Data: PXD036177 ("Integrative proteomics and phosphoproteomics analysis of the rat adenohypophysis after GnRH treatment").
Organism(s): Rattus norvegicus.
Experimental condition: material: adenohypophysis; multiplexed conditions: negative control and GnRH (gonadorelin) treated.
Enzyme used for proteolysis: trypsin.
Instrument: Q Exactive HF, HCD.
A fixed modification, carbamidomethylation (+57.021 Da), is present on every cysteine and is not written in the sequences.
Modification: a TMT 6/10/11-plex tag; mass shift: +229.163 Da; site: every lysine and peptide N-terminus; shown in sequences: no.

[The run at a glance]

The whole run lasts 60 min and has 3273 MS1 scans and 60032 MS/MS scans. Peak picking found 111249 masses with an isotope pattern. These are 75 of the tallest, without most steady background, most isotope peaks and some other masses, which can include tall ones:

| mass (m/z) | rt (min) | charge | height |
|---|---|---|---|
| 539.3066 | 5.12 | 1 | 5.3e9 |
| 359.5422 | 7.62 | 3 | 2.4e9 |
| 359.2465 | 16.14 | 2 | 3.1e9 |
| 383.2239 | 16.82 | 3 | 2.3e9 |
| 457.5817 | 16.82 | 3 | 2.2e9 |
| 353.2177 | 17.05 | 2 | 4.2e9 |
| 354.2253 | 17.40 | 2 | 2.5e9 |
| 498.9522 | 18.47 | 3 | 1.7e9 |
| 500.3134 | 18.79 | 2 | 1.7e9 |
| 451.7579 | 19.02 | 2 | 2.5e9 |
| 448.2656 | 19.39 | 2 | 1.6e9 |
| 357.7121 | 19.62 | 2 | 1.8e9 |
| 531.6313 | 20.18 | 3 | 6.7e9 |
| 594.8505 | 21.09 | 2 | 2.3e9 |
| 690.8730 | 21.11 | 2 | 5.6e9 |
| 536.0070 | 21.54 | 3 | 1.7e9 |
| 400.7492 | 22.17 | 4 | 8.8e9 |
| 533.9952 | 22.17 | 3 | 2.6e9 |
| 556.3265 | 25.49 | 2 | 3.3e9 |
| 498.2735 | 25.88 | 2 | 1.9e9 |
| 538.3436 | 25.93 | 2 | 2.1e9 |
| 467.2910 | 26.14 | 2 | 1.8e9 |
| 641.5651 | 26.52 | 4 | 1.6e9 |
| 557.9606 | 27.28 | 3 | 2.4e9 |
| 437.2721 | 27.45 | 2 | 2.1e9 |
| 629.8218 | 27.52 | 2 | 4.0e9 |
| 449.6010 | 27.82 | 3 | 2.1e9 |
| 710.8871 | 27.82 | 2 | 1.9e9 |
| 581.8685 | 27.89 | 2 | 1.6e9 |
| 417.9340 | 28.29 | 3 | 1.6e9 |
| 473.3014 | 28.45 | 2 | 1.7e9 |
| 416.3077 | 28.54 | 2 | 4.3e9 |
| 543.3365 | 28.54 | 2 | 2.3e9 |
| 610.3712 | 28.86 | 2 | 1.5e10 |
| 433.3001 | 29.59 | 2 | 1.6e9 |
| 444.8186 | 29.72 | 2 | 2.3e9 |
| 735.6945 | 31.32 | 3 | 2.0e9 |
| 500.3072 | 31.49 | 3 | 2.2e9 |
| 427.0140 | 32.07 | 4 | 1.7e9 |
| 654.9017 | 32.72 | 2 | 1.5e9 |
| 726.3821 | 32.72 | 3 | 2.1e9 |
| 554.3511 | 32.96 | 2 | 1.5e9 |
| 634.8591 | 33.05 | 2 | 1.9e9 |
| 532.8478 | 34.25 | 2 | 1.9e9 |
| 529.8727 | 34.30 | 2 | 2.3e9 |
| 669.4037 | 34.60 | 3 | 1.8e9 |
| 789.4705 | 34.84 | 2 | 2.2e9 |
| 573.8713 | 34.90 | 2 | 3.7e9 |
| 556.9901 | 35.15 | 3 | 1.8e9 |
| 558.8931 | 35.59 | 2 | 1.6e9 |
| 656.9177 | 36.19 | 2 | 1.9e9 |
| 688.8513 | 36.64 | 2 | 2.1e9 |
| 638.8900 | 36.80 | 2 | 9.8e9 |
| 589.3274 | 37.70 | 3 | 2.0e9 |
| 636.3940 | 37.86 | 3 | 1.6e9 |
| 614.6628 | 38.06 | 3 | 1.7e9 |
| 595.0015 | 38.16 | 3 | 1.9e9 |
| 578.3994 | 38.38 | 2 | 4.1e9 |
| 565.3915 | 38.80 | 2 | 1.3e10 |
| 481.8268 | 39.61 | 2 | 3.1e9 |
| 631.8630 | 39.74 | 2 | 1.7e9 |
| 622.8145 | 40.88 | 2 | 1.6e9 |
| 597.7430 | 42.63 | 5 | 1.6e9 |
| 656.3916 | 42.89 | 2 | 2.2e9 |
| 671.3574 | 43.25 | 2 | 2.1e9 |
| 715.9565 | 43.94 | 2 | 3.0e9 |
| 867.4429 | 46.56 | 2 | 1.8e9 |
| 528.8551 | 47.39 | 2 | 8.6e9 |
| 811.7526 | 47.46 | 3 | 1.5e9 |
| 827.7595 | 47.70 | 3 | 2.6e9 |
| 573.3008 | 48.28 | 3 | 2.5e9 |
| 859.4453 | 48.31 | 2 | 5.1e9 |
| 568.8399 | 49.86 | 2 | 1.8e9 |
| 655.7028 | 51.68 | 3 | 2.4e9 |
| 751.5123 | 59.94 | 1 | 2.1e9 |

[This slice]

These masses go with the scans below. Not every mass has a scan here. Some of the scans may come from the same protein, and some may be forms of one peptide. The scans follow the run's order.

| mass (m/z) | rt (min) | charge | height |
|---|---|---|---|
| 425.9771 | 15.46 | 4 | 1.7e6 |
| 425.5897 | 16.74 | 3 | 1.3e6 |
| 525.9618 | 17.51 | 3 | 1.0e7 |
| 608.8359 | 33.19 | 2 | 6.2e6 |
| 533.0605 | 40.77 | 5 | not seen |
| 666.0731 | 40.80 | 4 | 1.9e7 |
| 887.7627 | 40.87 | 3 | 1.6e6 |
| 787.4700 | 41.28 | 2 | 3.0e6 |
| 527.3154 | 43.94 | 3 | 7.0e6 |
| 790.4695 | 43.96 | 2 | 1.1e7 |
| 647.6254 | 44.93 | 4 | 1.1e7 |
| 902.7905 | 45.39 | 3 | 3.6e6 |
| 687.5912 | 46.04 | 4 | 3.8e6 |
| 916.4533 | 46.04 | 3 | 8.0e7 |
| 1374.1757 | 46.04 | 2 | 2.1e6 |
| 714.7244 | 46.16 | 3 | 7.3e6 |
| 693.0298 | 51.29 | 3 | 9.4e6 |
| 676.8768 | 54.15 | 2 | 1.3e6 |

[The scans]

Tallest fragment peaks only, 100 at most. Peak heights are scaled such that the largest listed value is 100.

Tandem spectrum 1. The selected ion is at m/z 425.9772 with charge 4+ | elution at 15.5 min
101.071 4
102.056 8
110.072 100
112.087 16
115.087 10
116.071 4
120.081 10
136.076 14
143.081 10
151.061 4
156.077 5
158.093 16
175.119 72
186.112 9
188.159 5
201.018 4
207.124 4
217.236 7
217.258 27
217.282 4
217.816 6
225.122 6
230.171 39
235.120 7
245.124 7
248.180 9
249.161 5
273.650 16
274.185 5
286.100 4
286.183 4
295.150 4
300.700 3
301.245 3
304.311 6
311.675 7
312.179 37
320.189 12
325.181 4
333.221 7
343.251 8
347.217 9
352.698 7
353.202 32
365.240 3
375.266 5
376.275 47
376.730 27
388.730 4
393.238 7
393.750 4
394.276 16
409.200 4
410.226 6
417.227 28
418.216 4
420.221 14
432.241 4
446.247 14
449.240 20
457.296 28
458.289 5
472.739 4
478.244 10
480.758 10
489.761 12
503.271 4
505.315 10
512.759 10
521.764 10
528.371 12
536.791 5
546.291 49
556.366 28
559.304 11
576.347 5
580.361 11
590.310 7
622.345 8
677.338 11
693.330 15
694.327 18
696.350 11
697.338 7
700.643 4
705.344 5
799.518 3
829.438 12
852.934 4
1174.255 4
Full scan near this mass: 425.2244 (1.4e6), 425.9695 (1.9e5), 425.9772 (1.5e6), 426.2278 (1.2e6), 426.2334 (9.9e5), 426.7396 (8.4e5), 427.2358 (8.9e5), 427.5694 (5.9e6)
Explained peaks:
m/z 110.072: immonium H
m/z 112.087: immonium R-NH3
m/z 158.093: y1-NH3
m/z 175.119: y1
m/z 225.122: y3++
m/z 230.171: cleaved tag
m/z 273.650: y4++
m/z 295.150: y2-NH3
m/z 312.179: y2
m/z 343.251: b1
m/z 347.217: b4++
m/z 449.240: y3
m/z 457.296: b2
m/z 478.244: b6++
m/z 512.759: b7-H2O++
m/z 521.764: b7++
m/z 528.371: a3
m/z 546.291: y4
m/z 556.366: b3
Call: LNVHM(ox)DSIPHHR
Match confidence: 99%
Not ruled out: none in contention
From: Thioredoxin reductase-like selenoprotein T (Selenot, Q1H5H1)

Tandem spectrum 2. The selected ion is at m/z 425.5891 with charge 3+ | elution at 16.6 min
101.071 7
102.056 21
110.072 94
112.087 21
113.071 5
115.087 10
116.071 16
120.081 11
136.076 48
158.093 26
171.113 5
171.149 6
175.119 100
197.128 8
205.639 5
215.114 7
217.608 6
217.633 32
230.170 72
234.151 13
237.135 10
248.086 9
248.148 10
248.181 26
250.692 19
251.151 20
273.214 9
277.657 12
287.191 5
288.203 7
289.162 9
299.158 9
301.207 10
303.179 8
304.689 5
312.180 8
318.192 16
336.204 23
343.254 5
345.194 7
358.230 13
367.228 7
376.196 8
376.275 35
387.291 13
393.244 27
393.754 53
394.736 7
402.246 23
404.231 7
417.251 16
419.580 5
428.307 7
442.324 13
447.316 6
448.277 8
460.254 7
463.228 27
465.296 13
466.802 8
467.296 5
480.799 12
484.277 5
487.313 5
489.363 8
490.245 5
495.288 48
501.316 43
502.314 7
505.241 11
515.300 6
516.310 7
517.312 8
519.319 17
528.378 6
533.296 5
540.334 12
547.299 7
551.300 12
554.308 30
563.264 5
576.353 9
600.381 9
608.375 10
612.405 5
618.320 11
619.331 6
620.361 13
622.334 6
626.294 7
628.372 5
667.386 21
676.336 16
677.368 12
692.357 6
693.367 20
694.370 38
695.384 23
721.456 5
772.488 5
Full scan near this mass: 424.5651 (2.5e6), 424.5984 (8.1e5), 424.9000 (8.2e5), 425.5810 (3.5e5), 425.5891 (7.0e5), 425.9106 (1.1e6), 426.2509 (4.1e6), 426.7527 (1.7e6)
Explained peaks:
m/z 101.071: immonium Q
m/z 102.056: immonium E
m/z 110.072: immonium H
m/z 112.087: immonium R-NH3
m/z 158.093: y1-NH3
m/z 175.119: y1
m/z 230.170: cleaved tag
m/z 248.148: b2++
m/z 277.657: y4++
m/z 304.689: b3++
m/z 358.230: b1
m/z 417.251: y3
m/z 419.580: precursor-H2O+++
m/z 467.296: a2
m/z 495.288: b2
m/z 554.308: y4
m/z 608.375: b3
m/z 667.386: y5
m/z 721.456: b4
Call: QHIIHLER
Match confidence: 95%
Not ruled out: none in contention
From: ADAM metallopeptidase domain 9 (Adam9, A0ABK0LPS1)

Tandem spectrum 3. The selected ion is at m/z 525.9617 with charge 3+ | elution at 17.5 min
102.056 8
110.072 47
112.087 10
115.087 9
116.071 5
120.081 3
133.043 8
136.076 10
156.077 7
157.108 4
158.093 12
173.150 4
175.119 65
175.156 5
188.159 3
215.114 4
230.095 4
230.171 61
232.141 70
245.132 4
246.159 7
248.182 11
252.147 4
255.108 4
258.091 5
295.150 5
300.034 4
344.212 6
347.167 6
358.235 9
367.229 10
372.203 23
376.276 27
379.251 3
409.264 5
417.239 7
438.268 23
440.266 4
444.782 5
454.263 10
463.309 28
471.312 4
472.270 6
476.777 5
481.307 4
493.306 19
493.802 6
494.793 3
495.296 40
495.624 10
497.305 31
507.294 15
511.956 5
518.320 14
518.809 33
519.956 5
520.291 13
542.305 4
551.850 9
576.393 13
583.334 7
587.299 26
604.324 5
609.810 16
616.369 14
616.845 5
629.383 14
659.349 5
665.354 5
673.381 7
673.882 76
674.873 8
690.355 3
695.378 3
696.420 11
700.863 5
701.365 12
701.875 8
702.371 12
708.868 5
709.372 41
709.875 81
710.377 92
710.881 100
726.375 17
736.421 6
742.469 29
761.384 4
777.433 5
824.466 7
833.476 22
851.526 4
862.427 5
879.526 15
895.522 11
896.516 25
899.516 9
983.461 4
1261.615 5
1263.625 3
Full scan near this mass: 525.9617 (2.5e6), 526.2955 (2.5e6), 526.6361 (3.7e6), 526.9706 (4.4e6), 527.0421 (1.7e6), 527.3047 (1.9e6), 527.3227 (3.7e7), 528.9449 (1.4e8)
Explained peaks:
m/z 112.087: immonium R-NH3
m/z 133.043: immonium C(cam)
m/z 230.171: cleaved tag
m/z 344.212: b1
m/z 372.203: b4++
m/z 376.276: y1
m/z 417.239: y5++
m/z 454.263: b2-H2O
m/z 463.309: y2
m/z 472.270: b2
m/z 495.296: y6++
m/z 519.956: precursor-H2O+++
m/z 520.291: precursor-NH3+++
m/z 576.393: y3
m/z 587.299: b3
m/z 616.845: y8++
m/z 726.375: b4-NH3
m/z 736.421: y4
m/z 833.476: y5
m/z 983.461: b6-NH3
Call: NQDRPCLSK
Match confidence: 99%
Not ruled out: none in contention
From: Ceramide synthase 4 (Cers4, A0ABK0LSK3)

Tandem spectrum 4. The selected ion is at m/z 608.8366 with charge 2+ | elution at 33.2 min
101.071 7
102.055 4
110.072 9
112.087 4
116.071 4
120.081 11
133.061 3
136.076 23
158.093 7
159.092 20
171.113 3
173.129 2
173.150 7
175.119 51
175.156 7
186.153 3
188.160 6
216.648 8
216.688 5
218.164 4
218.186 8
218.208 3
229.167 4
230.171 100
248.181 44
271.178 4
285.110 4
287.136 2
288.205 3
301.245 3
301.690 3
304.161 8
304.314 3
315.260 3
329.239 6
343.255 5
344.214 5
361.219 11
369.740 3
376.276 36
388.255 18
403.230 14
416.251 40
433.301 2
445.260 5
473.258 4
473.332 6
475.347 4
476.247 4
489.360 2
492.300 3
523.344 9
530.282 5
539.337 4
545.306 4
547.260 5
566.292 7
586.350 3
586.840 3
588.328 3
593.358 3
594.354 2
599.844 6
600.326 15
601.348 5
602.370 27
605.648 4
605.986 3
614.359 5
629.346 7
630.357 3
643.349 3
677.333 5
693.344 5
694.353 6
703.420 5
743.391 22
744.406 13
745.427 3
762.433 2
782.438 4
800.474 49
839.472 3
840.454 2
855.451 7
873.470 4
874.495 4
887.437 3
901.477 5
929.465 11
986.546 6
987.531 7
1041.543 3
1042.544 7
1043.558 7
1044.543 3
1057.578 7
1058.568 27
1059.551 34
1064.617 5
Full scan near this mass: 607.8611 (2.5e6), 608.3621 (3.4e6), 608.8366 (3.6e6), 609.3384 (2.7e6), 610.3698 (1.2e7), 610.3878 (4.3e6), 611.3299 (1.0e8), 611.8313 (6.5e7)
Explained peaks:
m/z 102.055: immonium E
m/z 112.087: immonium R-NH3
m/z 158.093: y1-NH3
m/z 159.092: immonium W
m/z 175.119: y1
m/z 230.171: cleaved tag
m/z 271.178: y2-NH3
m/z 288.205: y2
m/z 344.214: b1
m/z 445.260: a2
m/z 473.258: b2
m/z 530.282: b3
m/z 588.328: y4
m/z 600.326: precursor-NH3++
m/z 629.346: b4
m/z 743.391: b5
m/z 744.406: y6
m/z 855.451: y7-H2O
m/z 873.470: y7
m/z 901.477: a6
m/z 929.465: b6
m/z 1042.544: b7
Call: NEGVNWLR
Match confidence: 99%
Not ruled out: none in contention
From: Procollagen (Type III) N-endopeptidase (Predicted), isoform CRA_b (Pcoln3_predicted, A6IZW3)

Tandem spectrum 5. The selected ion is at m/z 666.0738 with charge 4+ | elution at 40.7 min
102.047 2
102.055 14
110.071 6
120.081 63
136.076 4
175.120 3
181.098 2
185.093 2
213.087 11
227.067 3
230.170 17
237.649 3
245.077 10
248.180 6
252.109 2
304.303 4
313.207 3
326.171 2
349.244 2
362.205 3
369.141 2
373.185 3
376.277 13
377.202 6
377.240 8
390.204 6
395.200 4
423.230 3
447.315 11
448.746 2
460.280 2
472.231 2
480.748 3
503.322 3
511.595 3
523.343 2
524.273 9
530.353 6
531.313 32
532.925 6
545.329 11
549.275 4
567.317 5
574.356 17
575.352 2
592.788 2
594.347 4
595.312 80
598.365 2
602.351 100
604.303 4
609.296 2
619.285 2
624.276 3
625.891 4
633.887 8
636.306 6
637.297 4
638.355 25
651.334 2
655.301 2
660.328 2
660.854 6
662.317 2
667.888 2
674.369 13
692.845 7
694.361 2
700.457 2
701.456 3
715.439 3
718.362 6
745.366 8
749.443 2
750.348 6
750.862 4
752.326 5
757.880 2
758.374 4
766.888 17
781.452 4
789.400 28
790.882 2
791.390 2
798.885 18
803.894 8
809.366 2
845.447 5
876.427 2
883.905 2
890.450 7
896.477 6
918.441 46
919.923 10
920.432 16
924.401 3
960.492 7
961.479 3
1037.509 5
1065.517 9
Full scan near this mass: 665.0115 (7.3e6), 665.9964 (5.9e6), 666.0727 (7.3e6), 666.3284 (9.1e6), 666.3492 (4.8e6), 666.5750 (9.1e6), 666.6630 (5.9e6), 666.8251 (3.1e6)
Explained peaks:
m/z 102.055: immonium E
m/z 110.071: immonium H
m/z 120.081: immonium F
m/z 230.170: cleaved tag
m/z 326.171: int. PDL
m/z 349.244: a1
m/z 376.277: y1
m/z 377.240: b1
m/z 423.230: y5++
m/z 447.315: y2
m/z 448.746: y6-CH4SO++
m/z 472.231: y6-NH3++
m/z 480.748: y6++
m/z 530.353: y3-CH4SO
m/z 532.925: y12+++
m/z 545.329: b3
m/z 549.275: y7++
m/z 592.788: y8++
m/z 594.347: y3
m/z 604.303: y9-CH4SO++
m/z 636.306: y9++
m/z 637.297: int. PDLSSH
m/z 674.369: b4
m/z 692.845: y10++
m/z 718.362: y11-CH4SO++
m/z 750.348: y11++
m/z 766.888: y12-CH4SO++
m/z 781.452: y5-CH4SO
m/z 789.400: b5
m/z 798.885: y12++
m/z 845.447: y5
m/z 890.450: a6
m/z 896.477: y6-CH4SO
m/z 918.441: b6
m/z 960.492: y6
m/z 1037.509: a7
m/z 1065.517: b7
Call: FPAEDEFPDLSSHN(deam)NHM(ox)AK
Match confidence: 98%
Not ruled out: none in contention
From: Creatine kinase B-type (Ckb, P07335)

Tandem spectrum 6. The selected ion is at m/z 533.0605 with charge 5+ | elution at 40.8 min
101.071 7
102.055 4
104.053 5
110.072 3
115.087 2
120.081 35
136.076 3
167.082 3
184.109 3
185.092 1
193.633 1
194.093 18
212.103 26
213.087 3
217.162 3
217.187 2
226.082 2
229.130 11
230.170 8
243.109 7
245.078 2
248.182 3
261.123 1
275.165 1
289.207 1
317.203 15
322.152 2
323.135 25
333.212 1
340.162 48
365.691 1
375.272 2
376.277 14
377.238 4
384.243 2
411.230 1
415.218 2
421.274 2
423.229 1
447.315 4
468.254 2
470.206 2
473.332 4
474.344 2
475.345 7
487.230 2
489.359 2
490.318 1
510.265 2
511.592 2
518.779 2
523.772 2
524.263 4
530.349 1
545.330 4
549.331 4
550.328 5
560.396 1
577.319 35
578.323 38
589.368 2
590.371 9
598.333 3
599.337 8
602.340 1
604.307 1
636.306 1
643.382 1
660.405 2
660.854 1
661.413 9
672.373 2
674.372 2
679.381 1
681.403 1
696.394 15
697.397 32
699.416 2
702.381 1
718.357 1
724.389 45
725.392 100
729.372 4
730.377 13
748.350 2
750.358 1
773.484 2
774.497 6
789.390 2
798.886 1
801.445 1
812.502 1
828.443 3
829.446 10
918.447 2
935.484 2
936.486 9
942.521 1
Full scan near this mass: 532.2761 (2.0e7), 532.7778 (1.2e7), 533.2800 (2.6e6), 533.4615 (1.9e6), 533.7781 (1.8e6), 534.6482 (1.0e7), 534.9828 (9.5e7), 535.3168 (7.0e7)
Same neutral mass as scan 5, at another charge and at about the same time. Shared peaks include that scan's b5, b6, y1, y2, y5++, y9++, y11++ and y12++.
Explained peaks:
m/z 102.055: immonium E
m/z 104.053: immonium M
m/z 110.072: immonium H
m/z 120.081: immonium F
m/z 230.170: cleaved tag
m/z 376.277: y1
m/z 377.238: b1
m/z 423.229: y5++
m/z 447.315: y2
m/z 530.349: y3-CH4SO
m/z 545.330: b3
m/z 577.319: y3-NH3
m/z 604.307: y9-CH4SO++
m/z 636.306: y9++
m/z 674.372: b4
m/z 718.357: y11-CH4SO++
m/z 750.358: y11++
m/z 789.390: b5
m/z 798.886: y12++
m/z 918.447: b6
Call: FPAEDEFPDLSSHN(deam)NHM(ox)AK
Match confidence: 70%
Not ruled out: FPAEDEFPDLSSHNN(deam)HM(ox)AK [10%]; something unlisted [20%]
Same sequence; the site is what is uncertain.
From: Creatine kinase B-type (Ckb, P07335), if the peptide is right

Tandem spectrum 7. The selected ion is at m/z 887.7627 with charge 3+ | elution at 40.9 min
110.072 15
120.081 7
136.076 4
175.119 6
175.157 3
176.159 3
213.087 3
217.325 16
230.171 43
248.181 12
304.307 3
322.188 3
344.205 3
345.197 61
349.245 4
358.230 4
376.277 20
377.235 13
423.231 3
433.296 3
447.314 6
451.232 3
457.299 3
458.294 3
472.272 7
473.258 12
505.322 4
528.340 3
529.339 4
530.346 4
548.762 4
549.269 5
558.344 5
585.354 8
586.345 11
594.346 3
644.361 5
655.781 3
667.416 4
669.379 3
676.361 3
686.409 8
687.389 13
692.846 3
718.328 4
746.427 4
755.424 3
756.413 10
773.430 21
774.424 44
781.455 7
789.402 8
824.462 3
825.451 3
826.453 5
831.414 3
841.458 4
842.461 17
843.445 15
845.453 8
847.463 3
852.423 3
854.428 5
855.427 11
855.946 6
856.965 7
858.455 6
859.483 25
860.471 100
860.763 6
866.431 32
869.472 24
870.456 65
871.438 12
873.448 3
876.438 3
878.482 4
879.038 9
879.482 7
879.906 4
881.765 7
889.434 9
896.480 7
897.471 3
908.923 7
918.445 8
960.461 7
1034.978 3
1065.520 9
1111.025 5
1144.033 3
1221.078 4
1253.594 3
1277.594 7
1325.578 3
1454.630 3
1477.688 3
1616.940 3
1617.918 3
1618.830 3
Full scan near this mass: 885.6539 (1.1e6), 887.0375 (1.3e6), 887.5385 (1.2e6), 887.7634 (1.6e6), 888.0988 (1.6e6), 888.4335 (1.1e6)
The same neutral mass as scan 5, in a different charge state and at about the same time. Shared peaks include that scan's b7, y1, y2, y3, y5, y5++, y7++ and y10++.
Explained peaks:
m/z 110.072: immonium H
m/z 120.081: immonium F
m/z 230.171: cleaved tag
m/z 349.245: a1
m/z 376.277: y1
m/z 377.235: b1
m/z 423.231: y5++
m/z 447.314: y2
m/z 549.269: y7++
m/z 594.346: y3
m/z 667.416: y4-CH4SO
m/z 692.846: y10++
m/z 781.455: y5-CH4SO
m/z 789.402: b5
m/z 845.453: y5
m/z 866.431: precursor-CH4SO+++
m/z 881.765: precursor-H2O+++
m/z 896.480: y6-CH4SO
m/z 908.923: b14++
m/z 918.445: b6
m/z 1065.520: b7
m/z 1253.594: y9-H2O
m/z 1277.594: b9
m/z 1477.688: b11
Call: FPAEDEFPDLSSHN(deam)NHM(ox)AK
Match confidence: 95%
Not ruled out: none in contention
From: Creatine kinase B-type (Ckb, P07335)

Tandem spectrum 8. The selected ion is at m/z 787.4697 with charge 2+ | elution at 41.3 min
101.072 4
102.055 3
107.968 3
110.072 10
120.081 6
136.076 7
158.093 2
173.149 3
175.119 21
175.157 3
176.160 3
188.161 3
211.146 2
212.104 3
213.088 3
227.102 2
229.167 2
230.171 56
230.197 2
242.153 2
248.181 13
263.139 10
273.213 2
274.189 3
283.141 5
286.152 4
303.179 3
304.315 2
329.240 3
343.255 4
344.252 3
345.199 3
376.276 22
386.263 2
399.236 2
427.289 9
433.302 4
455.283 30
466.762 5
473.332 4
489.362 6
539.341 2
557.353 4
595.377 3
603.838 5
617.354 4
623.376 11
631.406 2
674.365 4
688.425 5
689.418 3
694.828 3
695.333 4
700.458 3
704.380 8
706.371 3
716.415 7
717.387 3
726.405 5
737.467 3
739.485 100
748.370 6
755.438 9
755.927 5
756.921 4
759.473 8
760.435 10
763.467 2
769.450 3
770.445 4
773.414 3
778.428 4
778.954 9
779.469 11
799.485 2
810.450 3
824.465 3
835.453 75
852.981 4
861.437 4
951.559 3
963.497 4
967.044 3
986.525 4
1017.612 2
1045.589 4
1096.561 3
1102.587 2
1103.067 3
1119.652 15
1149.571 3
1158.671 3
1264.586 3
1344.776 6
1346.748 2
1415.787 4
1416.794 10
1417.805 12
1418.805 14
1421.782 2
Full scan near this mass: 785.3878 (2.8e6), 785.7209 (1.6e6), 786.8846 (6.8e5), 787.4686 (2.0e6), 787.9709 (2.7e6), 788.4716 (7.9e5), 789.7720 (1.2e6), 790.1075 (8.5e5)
Explained peaks:
m/z 101.072: immonium Q
m/z 158.093: y1-NH3
m/z 175.119: y1
m/z 230.171: cleaved tag
m/z 286.152: y2-NH3
m/z 303.179: y2
m/z 399.236: y3-NH3
m/z 427.289: a2
m/z 455.283: b2
m/z 595.377: a4
m/z 623.376: b4
m/z 739.485: y6
m/z 778.954: precursor-NH3++
m/z 835.453: b6
m/z 951.559: y8
m/z 1045.589: b8
m/z 1119.652: y10
m/z 1158.671: b9
Call: PQPAPDPLLLQR
Match confidence: 99%
Not ruled out: none in contention
From: FERM domain containing kindlin 3 (Fermt3, B2GVB9)

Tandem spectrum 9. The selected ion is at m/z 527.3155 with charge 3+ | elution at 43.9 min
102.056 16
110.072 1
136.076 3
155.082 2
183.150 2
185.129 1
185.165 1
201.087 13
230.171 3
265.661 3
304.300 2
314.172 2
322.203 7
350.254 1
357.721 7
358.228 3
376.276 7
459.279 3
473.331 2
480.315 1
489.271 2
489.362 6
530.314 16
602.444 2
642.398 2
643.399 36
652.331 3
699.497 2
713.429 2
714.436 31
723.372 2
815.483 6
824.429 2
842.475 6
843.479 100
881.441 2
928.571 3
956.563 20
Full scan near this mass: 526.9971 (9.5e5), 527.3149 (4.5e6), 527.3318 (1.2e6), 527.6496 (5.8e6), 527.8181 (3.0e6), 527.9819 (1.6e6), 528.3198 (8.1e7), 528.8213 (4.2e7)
Explained peaks:
m/z 136.076: immonium Y
m/z 230.171: cleaved tag
m/z 350.254: y4++
m/z 376.276: y1
m/z 489.271: b2
m/z 489.362: y2
m/z 602.444: y3
m/z 652.331: b3
m/z 699.497: y4
m/z 723.372: b4
m/z 824.429: b5
m/z 881.441: b6
Call: MQYATGPLLK
Match confidence: 90%
Not ruled out: none in contention
From: Thioredoxin reductase-like selenoprotein T (Selenot, Q1H5H1)

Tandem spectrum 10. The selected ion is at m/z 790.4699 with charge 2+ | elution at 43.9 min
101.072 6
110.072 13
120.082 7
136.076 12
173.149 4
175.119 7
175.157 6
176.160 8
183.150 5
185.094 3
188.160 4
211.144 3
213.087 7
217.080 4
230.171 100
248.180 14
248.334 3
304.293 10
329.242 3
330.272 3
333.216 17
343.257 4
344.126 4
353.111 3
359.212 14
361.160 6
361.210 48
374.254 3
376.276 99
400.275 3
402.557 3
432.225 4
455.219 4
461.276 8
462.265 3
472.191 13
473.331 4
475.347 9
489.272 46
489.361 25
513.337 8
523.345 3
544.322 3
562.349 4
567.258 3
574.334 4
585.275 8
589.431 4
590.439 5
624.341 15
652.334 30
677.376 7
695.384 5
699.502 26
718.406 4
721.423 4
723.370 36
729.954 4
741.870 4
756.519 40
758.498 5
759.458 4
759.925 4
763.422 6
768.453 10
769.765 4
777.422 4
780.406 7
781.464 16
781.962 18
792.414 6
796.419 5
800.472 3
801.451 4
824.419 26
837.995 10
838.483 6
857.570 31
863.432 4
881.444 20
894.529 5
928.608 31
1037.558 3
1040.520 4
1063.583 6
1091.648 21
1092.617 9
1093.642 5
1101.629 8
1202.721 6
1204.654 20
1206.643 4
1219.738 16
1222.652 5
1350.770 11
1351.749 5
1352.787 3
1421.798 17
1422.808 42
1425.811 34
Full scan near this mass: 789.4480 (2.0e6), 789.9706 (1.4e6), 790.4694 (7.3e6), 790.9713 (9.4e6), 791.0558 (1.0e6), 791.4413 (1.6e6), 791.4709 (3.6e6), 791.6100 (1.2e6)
Same neutral mass as scan 9, in a different charge state and at about the same time. The peaks in common include that scan's b2, b3, b4, b5, b6, y1, y2 and y4.
Explained peaks:
m/z 101.072: immonium Q
m/z 136.076: immonium Y
m/z 183.150: int. PL-CO
m/z 211.144: int. PL
m/z 230.171: cleaved tag
m/z 333.216: a1
m/z 361.210: b1
m/z 376.276: y1
m/z 461.276: a2
m/z 489.272: b2
m/z 489.361: y2
m/z 624.341: a3
m/z 652.334: b3
m/z 699.502: y4
m/z 723.370: b4
m/z 756.519: y5
m/z 781.464: precursor-H2O++
m/z 781.962: precursor-NH3++
m/z 796.419: a5
m/z 824.419: b5
m/z 857.570: y6
m/z 863.432: b6-H2O
m/z 881.444: b6
m/z 928.608: y7
m/z 1202.721: y9-NH3
m/z 1204.654: b9
m/z 1219.738: y9
Call: MQYATGPLLK
Match confidence: 99%
Not ruled out: none in contention
From: Thioredoxin reductase-like selenoprotein T (Selenot, Q1H5H1)

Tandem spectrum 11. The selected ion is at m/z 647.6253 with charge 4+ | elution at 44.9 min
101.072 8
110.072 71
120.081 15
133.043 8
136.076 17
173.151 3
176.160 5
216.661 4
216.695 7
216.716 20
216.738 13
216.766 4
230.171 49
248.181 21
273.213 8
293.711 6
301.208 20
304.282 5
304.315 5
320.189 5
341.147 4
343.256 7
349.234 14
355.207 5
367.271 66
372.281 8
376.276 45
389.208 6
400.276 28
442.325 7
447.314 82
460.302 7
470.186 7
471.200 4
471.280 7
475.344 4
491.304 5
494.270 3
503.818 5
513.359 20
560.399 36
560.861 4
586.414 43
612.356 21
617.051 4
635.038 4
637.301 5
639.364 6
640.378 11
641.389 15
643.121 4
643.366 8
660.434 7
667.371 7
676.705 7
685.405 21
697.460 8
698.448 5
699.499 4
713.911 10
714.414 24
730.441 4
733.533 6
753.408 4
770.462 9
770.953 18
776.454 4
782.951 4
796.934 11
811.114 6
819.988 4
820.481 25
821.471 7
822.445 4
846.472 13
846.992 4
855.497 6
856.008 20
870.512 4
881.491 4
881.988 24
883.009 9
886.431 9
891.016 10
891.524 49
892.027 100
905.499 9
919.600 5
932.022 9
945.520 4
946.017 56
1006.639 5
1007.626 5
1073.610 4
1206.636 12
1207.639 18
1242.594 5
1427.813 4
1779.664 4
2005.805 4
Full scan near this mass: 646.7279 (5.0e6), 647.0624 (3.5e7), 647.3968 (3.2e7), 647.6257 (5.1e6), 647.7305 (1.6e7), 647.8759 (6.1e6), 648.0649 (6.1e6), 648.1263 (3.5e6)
Explained peaks: nothing assigned
Call: no confident match

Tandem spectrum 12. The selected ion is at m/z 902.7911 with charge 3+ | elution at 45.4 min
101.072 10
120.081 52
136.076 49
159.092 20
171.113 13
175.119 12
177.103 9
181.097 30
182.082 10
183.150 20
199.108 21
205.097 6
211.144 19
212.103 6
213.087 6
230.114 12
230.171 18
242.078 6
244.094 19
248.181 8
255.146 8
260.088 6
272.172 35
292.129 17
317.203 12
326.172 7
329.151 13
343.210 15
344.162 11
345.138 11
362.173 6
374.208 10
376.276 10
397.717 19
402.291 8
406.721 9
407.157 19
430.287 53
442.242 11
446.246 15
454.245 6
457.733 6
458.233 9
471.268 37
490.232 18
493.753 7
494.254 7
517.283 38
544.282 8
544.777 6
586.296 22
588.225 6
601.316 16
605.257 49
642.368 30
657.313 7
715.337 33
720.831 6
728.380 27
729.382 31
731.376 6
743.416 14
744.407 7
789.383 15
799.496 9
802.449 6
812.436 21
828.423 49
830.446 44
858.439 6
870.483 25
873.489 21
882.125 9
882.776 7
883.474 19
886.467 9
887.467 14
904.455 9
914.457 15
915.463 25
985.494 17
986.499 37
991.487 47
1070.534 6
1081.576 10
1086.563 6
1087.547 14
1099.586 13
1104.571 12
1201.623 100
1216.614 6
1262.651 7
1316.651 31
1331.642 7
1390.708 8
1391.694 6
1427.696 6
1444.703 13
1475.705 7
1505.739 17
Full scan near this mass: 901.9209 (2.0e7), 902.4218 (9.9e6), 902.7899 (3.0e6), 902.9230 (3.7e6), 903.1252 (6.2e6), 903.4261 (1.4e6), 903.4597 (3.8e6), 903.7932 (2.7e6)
Explained peaks:
m/z 101.072: immonium Q
m/z 136.076: immonium Y
m/z 171.113: int. PT-CO
m/z 175.119: y1
m/z 181.097: int. PT-H2O
m/z 183.150: int. IP-CO
m/z 199.108: int. PT
m/z 211.144: int. IP
m/z 213.087: int. PD
m/z 230.171: cleaved tag
m/z 244.094: int. QD
m/z 255.146: y2-NH3
m/z 272.172: y2
m/z 292.129: int. YQ
m/z 317.203: b1
m/z 326.172: int. IPD
m/z 343.210: y3
m/z 344.162: int. PTY-H2O
m/z 362.173: int. PTY
m/z 374.208: int. PLY
m/z 402.291: a2
m/z 407.157: int. YQD
m/z 430.287: b2
m/z 454.245: y4-NH3
m/z 471.268: y4
m/z 490.232: int. PTYQ
m/z 586.296: y5
m/z 601.316: y10++
m/z 605.257: int. PTYQD
m/z 642.368: b4
m/z 715.337: y6
m/z 743.416: b5
m/z 802.449: a6
m/z 812.436: b6-H2O
m/z 828.423: y7
m/z 830.446: b6
m/z 883.474: b7-H2O
m/z 991.487: y8
m/z 1081.576: b9-H2O
m/z 1086.563: y9-H2O
m/z 1087.547: y9-NH3
m/z 1099.586: b9
m/z 1104.571: y9
m/z 1201.623: y10
m/z 1262.651: b10
m/z 1316.651: y11
m/z 1390.708: b11
m/z 1427.696: y12-NH3
m/z 1444.703: y12
m/z 1505.739: b12
Call: SIPDTSAPTYQDPLYLEDQAPR
Match confidence: 99%
Not ruled out: none in contention
From: Receptor expression-enhancing protein 4 (Reep4, Q4QQW1)
Probable second peptide in the scan: SEAPNWATQDSGFY, 2+, precursor 901.42. Ions: y1 182.082, y2 329.151, b2 446.246, b3 517.283, b5 728.380, b6 914.457, b7 985.494

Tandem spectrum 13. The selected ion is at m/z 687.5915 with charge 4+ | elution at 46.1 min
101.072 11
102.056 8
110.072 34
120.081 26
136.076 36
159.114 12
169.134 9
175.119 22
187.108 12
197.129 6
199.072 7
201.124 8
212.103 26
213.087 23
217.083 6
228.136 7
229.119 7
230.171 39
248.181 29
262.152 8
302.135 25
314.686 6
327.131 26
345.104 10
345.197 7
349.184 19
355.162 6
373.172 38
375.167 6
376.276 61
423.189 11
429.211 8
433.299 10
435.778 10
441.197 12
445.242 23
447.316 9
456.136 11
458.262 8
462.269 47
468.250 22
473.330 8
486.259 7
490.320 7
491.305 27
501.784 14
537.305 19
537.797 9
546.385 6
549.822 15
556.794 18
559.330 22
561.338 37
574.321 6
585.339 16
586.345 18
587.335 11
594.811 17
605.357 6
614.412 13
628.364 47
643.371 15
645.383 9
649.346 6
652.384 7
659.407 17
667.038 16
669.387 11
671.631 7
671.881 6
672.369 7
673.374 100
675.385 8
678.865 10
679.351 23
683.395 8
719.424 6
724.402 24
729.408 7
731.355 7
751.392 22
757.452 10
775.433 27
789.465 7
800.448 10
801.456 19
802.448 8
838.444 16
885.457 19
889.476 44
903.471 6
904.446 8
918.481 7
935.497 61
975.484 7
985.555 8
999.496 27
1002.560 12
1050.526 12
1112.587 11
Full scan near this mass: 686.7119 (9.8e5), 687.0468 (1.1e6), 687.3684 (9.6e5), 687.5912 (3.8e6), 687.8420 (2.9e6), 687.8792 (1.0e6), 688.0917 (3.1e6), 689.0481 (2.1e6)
Explained peaks:
m/z 101.072: immonium Q
m/z 136.076: immonium Y
m/z 175.119: y1
m/z 230.171: cleaved tag
m/z 262.152: y2
m/z 327.131: int. NPD
m/z 345.104: int. GGDD
m/z 349.184: y3
m/z 375.167: int. PNY
m/z 441.197: int. DLDP
m/z 445.242: y4-NH3
m/z 462.269: y4
m/z 468.250: y8++
m/z 559.330: b3
m/z 561.338: y5
m/z 645.383: a4
m/z 673.374: b4
m/z 724.402: y6
m/z 838.444: y7
m/z 885.457: b6
m/z 935.497: y8
m/z 999.496: b7
m/z 1050.526: y9
m/z 1112.587: b8
Call: TDLNPDNLQGGDDLDPNYVLSSR
Match confidence: 99%
Not ruled out: none in contention
From: Creatine kinase B-type (Ckb, P07335)

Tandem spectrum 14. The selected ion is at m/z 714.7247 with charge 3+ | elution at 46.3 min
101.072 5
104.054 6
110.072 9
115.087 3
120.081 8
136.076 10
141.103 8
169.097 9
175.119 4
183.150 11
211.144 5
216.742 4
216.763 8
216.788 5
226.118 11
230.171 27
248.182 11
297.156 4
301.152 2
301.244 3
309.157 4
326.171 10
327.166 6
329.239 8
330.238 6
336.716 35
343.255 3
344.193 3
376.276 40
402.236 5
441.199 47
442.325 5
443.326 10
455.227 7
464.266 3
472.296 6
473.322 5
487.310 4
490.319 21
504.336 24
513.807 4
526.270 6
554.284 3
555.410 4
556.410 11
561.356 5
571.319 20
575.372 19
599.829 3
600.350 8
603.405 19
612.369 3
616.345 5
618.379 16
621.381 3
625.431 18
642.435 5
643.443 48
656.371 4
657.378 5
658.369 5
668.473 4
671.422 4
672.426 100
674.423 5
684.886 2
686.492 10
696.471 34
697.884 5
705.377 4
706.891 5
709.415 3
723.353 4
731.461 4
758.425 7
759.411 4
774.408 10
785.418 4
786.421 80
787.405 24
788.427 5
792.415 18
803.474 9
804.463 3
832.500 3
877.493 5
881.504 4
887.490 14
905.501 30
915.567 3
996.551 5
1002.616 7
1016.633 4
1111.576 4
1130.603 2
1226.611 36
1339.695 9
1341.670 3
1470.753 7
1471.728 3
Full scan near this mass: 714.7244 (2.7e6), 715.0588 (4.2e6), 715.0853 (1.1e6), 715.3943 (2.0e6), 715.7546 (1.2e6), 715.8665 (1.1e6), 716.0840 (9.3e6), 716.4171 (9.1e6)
Explained peaks:
m/z 101.072: immonium Q
m/z 104.054: immonium M
m/z 230.171: cleaved tag
m/z 297.156: int. PAQ
m/z 326.171: int. PID
m/z 336.716: y4++
m/z 343.255: b1
m/z 376.276: y1
m/z 402.236: y5++
m/z 441.199: int. PIDD
m/z 472.296: b2
m/z 487.310: y2-NH3
m/z 504.336: y2
m/z 554.284: int. PIDDL
m/z 575.372: y3
m/z 657.378: b4
m/z 672.426: y4
m/z 758.425: a5
m/z 786.421: b5
m/z 996.551: b7
m/z 1111.576: b8
m/z 1226.611: b9
m/z 1339.695: b10
Call: LEQGQ(deam)PIDDLMPAQK
Match confidence: 95%
Not ruled out: none in contention
From: Creatine kinase B-type (Ckb, P07335)

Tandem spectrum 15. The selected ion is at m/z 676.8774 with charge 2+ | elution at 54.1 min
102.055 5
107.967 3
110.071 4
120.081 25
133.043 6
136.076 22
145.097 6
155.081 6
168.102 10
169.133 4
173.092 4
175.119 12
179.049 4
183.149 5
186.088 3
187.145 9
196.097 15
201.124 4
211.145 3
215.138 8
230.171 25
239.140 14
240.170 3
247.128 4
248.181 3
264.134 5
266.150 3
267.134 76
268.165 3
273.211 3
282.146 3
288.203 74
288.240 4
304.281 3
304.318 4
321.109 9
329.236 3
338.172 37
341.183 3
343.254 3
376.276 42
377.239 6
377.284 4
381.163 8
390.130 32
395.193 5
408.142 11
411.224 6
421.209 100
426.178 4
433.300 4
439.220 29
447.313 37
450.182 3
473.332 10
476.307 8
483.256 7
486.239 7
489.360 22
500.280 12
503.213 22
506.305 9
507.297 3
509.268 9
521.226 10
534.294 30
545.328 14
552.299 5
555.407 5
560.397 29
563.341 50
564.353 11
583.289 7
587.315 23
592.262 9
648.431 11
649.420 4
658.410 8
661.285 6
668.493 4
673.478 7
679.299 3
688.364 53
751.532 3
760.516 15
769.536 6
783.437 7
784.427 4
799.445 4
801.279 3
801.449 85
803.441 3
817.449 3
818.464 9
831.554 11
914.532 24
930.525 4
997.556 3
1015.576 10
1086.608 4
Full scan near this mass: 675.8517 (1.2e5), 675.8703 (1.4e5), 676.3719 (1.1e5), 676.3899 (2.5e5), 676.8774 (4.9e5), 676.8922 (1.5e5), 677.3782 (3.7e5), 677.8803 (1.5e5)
Explained peaks: nothing assigned
Call: unassigned

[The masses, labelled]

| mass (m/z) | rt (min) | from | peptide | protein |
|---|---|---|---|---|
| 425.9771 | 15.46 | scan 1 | LNVHM(ox)DSIPHHR | Selenot |
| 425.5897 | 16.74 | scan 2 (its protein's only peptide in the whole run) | QHIIHLER | Adam9 (rests on one peptide) |
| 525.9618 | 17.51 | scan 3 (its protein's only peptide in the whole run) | NQDRPCLSK | Cers4 (rests on one peptide) |
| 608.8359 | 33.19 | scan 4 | NEGVNWLR | Procollagen (Type III) N-endopeptidase (Predicted), isoform CRA_b (A6IZW3) |
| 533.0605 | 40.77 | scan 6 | FPAEDEFPDLSSHN(deam)NHM(ox)AK (uncertain) | Ckb, if the peptide is right |
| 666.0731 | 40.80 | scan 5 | FPAEDEFPDLSSHN(deam)NHM(ox)AK | Ckb |
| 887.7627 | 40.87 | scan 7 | FPAEDEFPDLSSHN(deam)NHM(ox)AK | Ckb |
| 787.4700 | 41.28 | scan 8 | PQPAPDPLLLQR | Fermt3 |
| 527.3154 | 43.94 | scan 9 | MQYATGPLLK | Selenot |
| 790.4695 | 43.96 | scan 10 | MQYATGPLLK | Selenot |
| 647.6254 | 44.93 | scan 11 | not assigned | - |
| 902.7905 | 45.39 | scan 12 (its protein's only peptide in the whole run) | SIPDTSAPTYQDPLYLEDQAPR | Reep4 (rests on one peptide) |
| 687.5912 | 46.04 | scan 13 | TDLNPDNLQGGDDLDPNYVLSSR | Ckb |
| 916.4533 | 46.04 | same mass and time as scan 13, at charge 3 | TDLNPDNLQGGDDLDPNYVLSSR | Ckb |
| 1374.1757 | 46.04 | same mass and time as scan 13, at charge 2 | TDLNPDNLQGGDDLDPNYVLSSR | Ckb |
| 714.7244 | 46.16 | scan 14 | LEQGQ(deam)PIDDLMPAQK | Ckb |
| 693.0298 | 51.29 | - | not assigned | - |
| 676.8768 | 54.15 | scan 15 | not assigned | - |

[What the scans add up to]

- Scans 1, 9 and 10: 2 peptides of Thioredoxin reductase-like selenoprotein T (Selenot, Q1H5H1). These scans cover residues 33-42 and 183-194 of its 195 residues.
- Scans 5, 7, 13 and 14: 3 peptides of Creatine kinase B-type (Ckb, P07335). These scans cover residues 14-32, 108-130 and 367-381 of its 381 residues. Scan 6 may belong here too.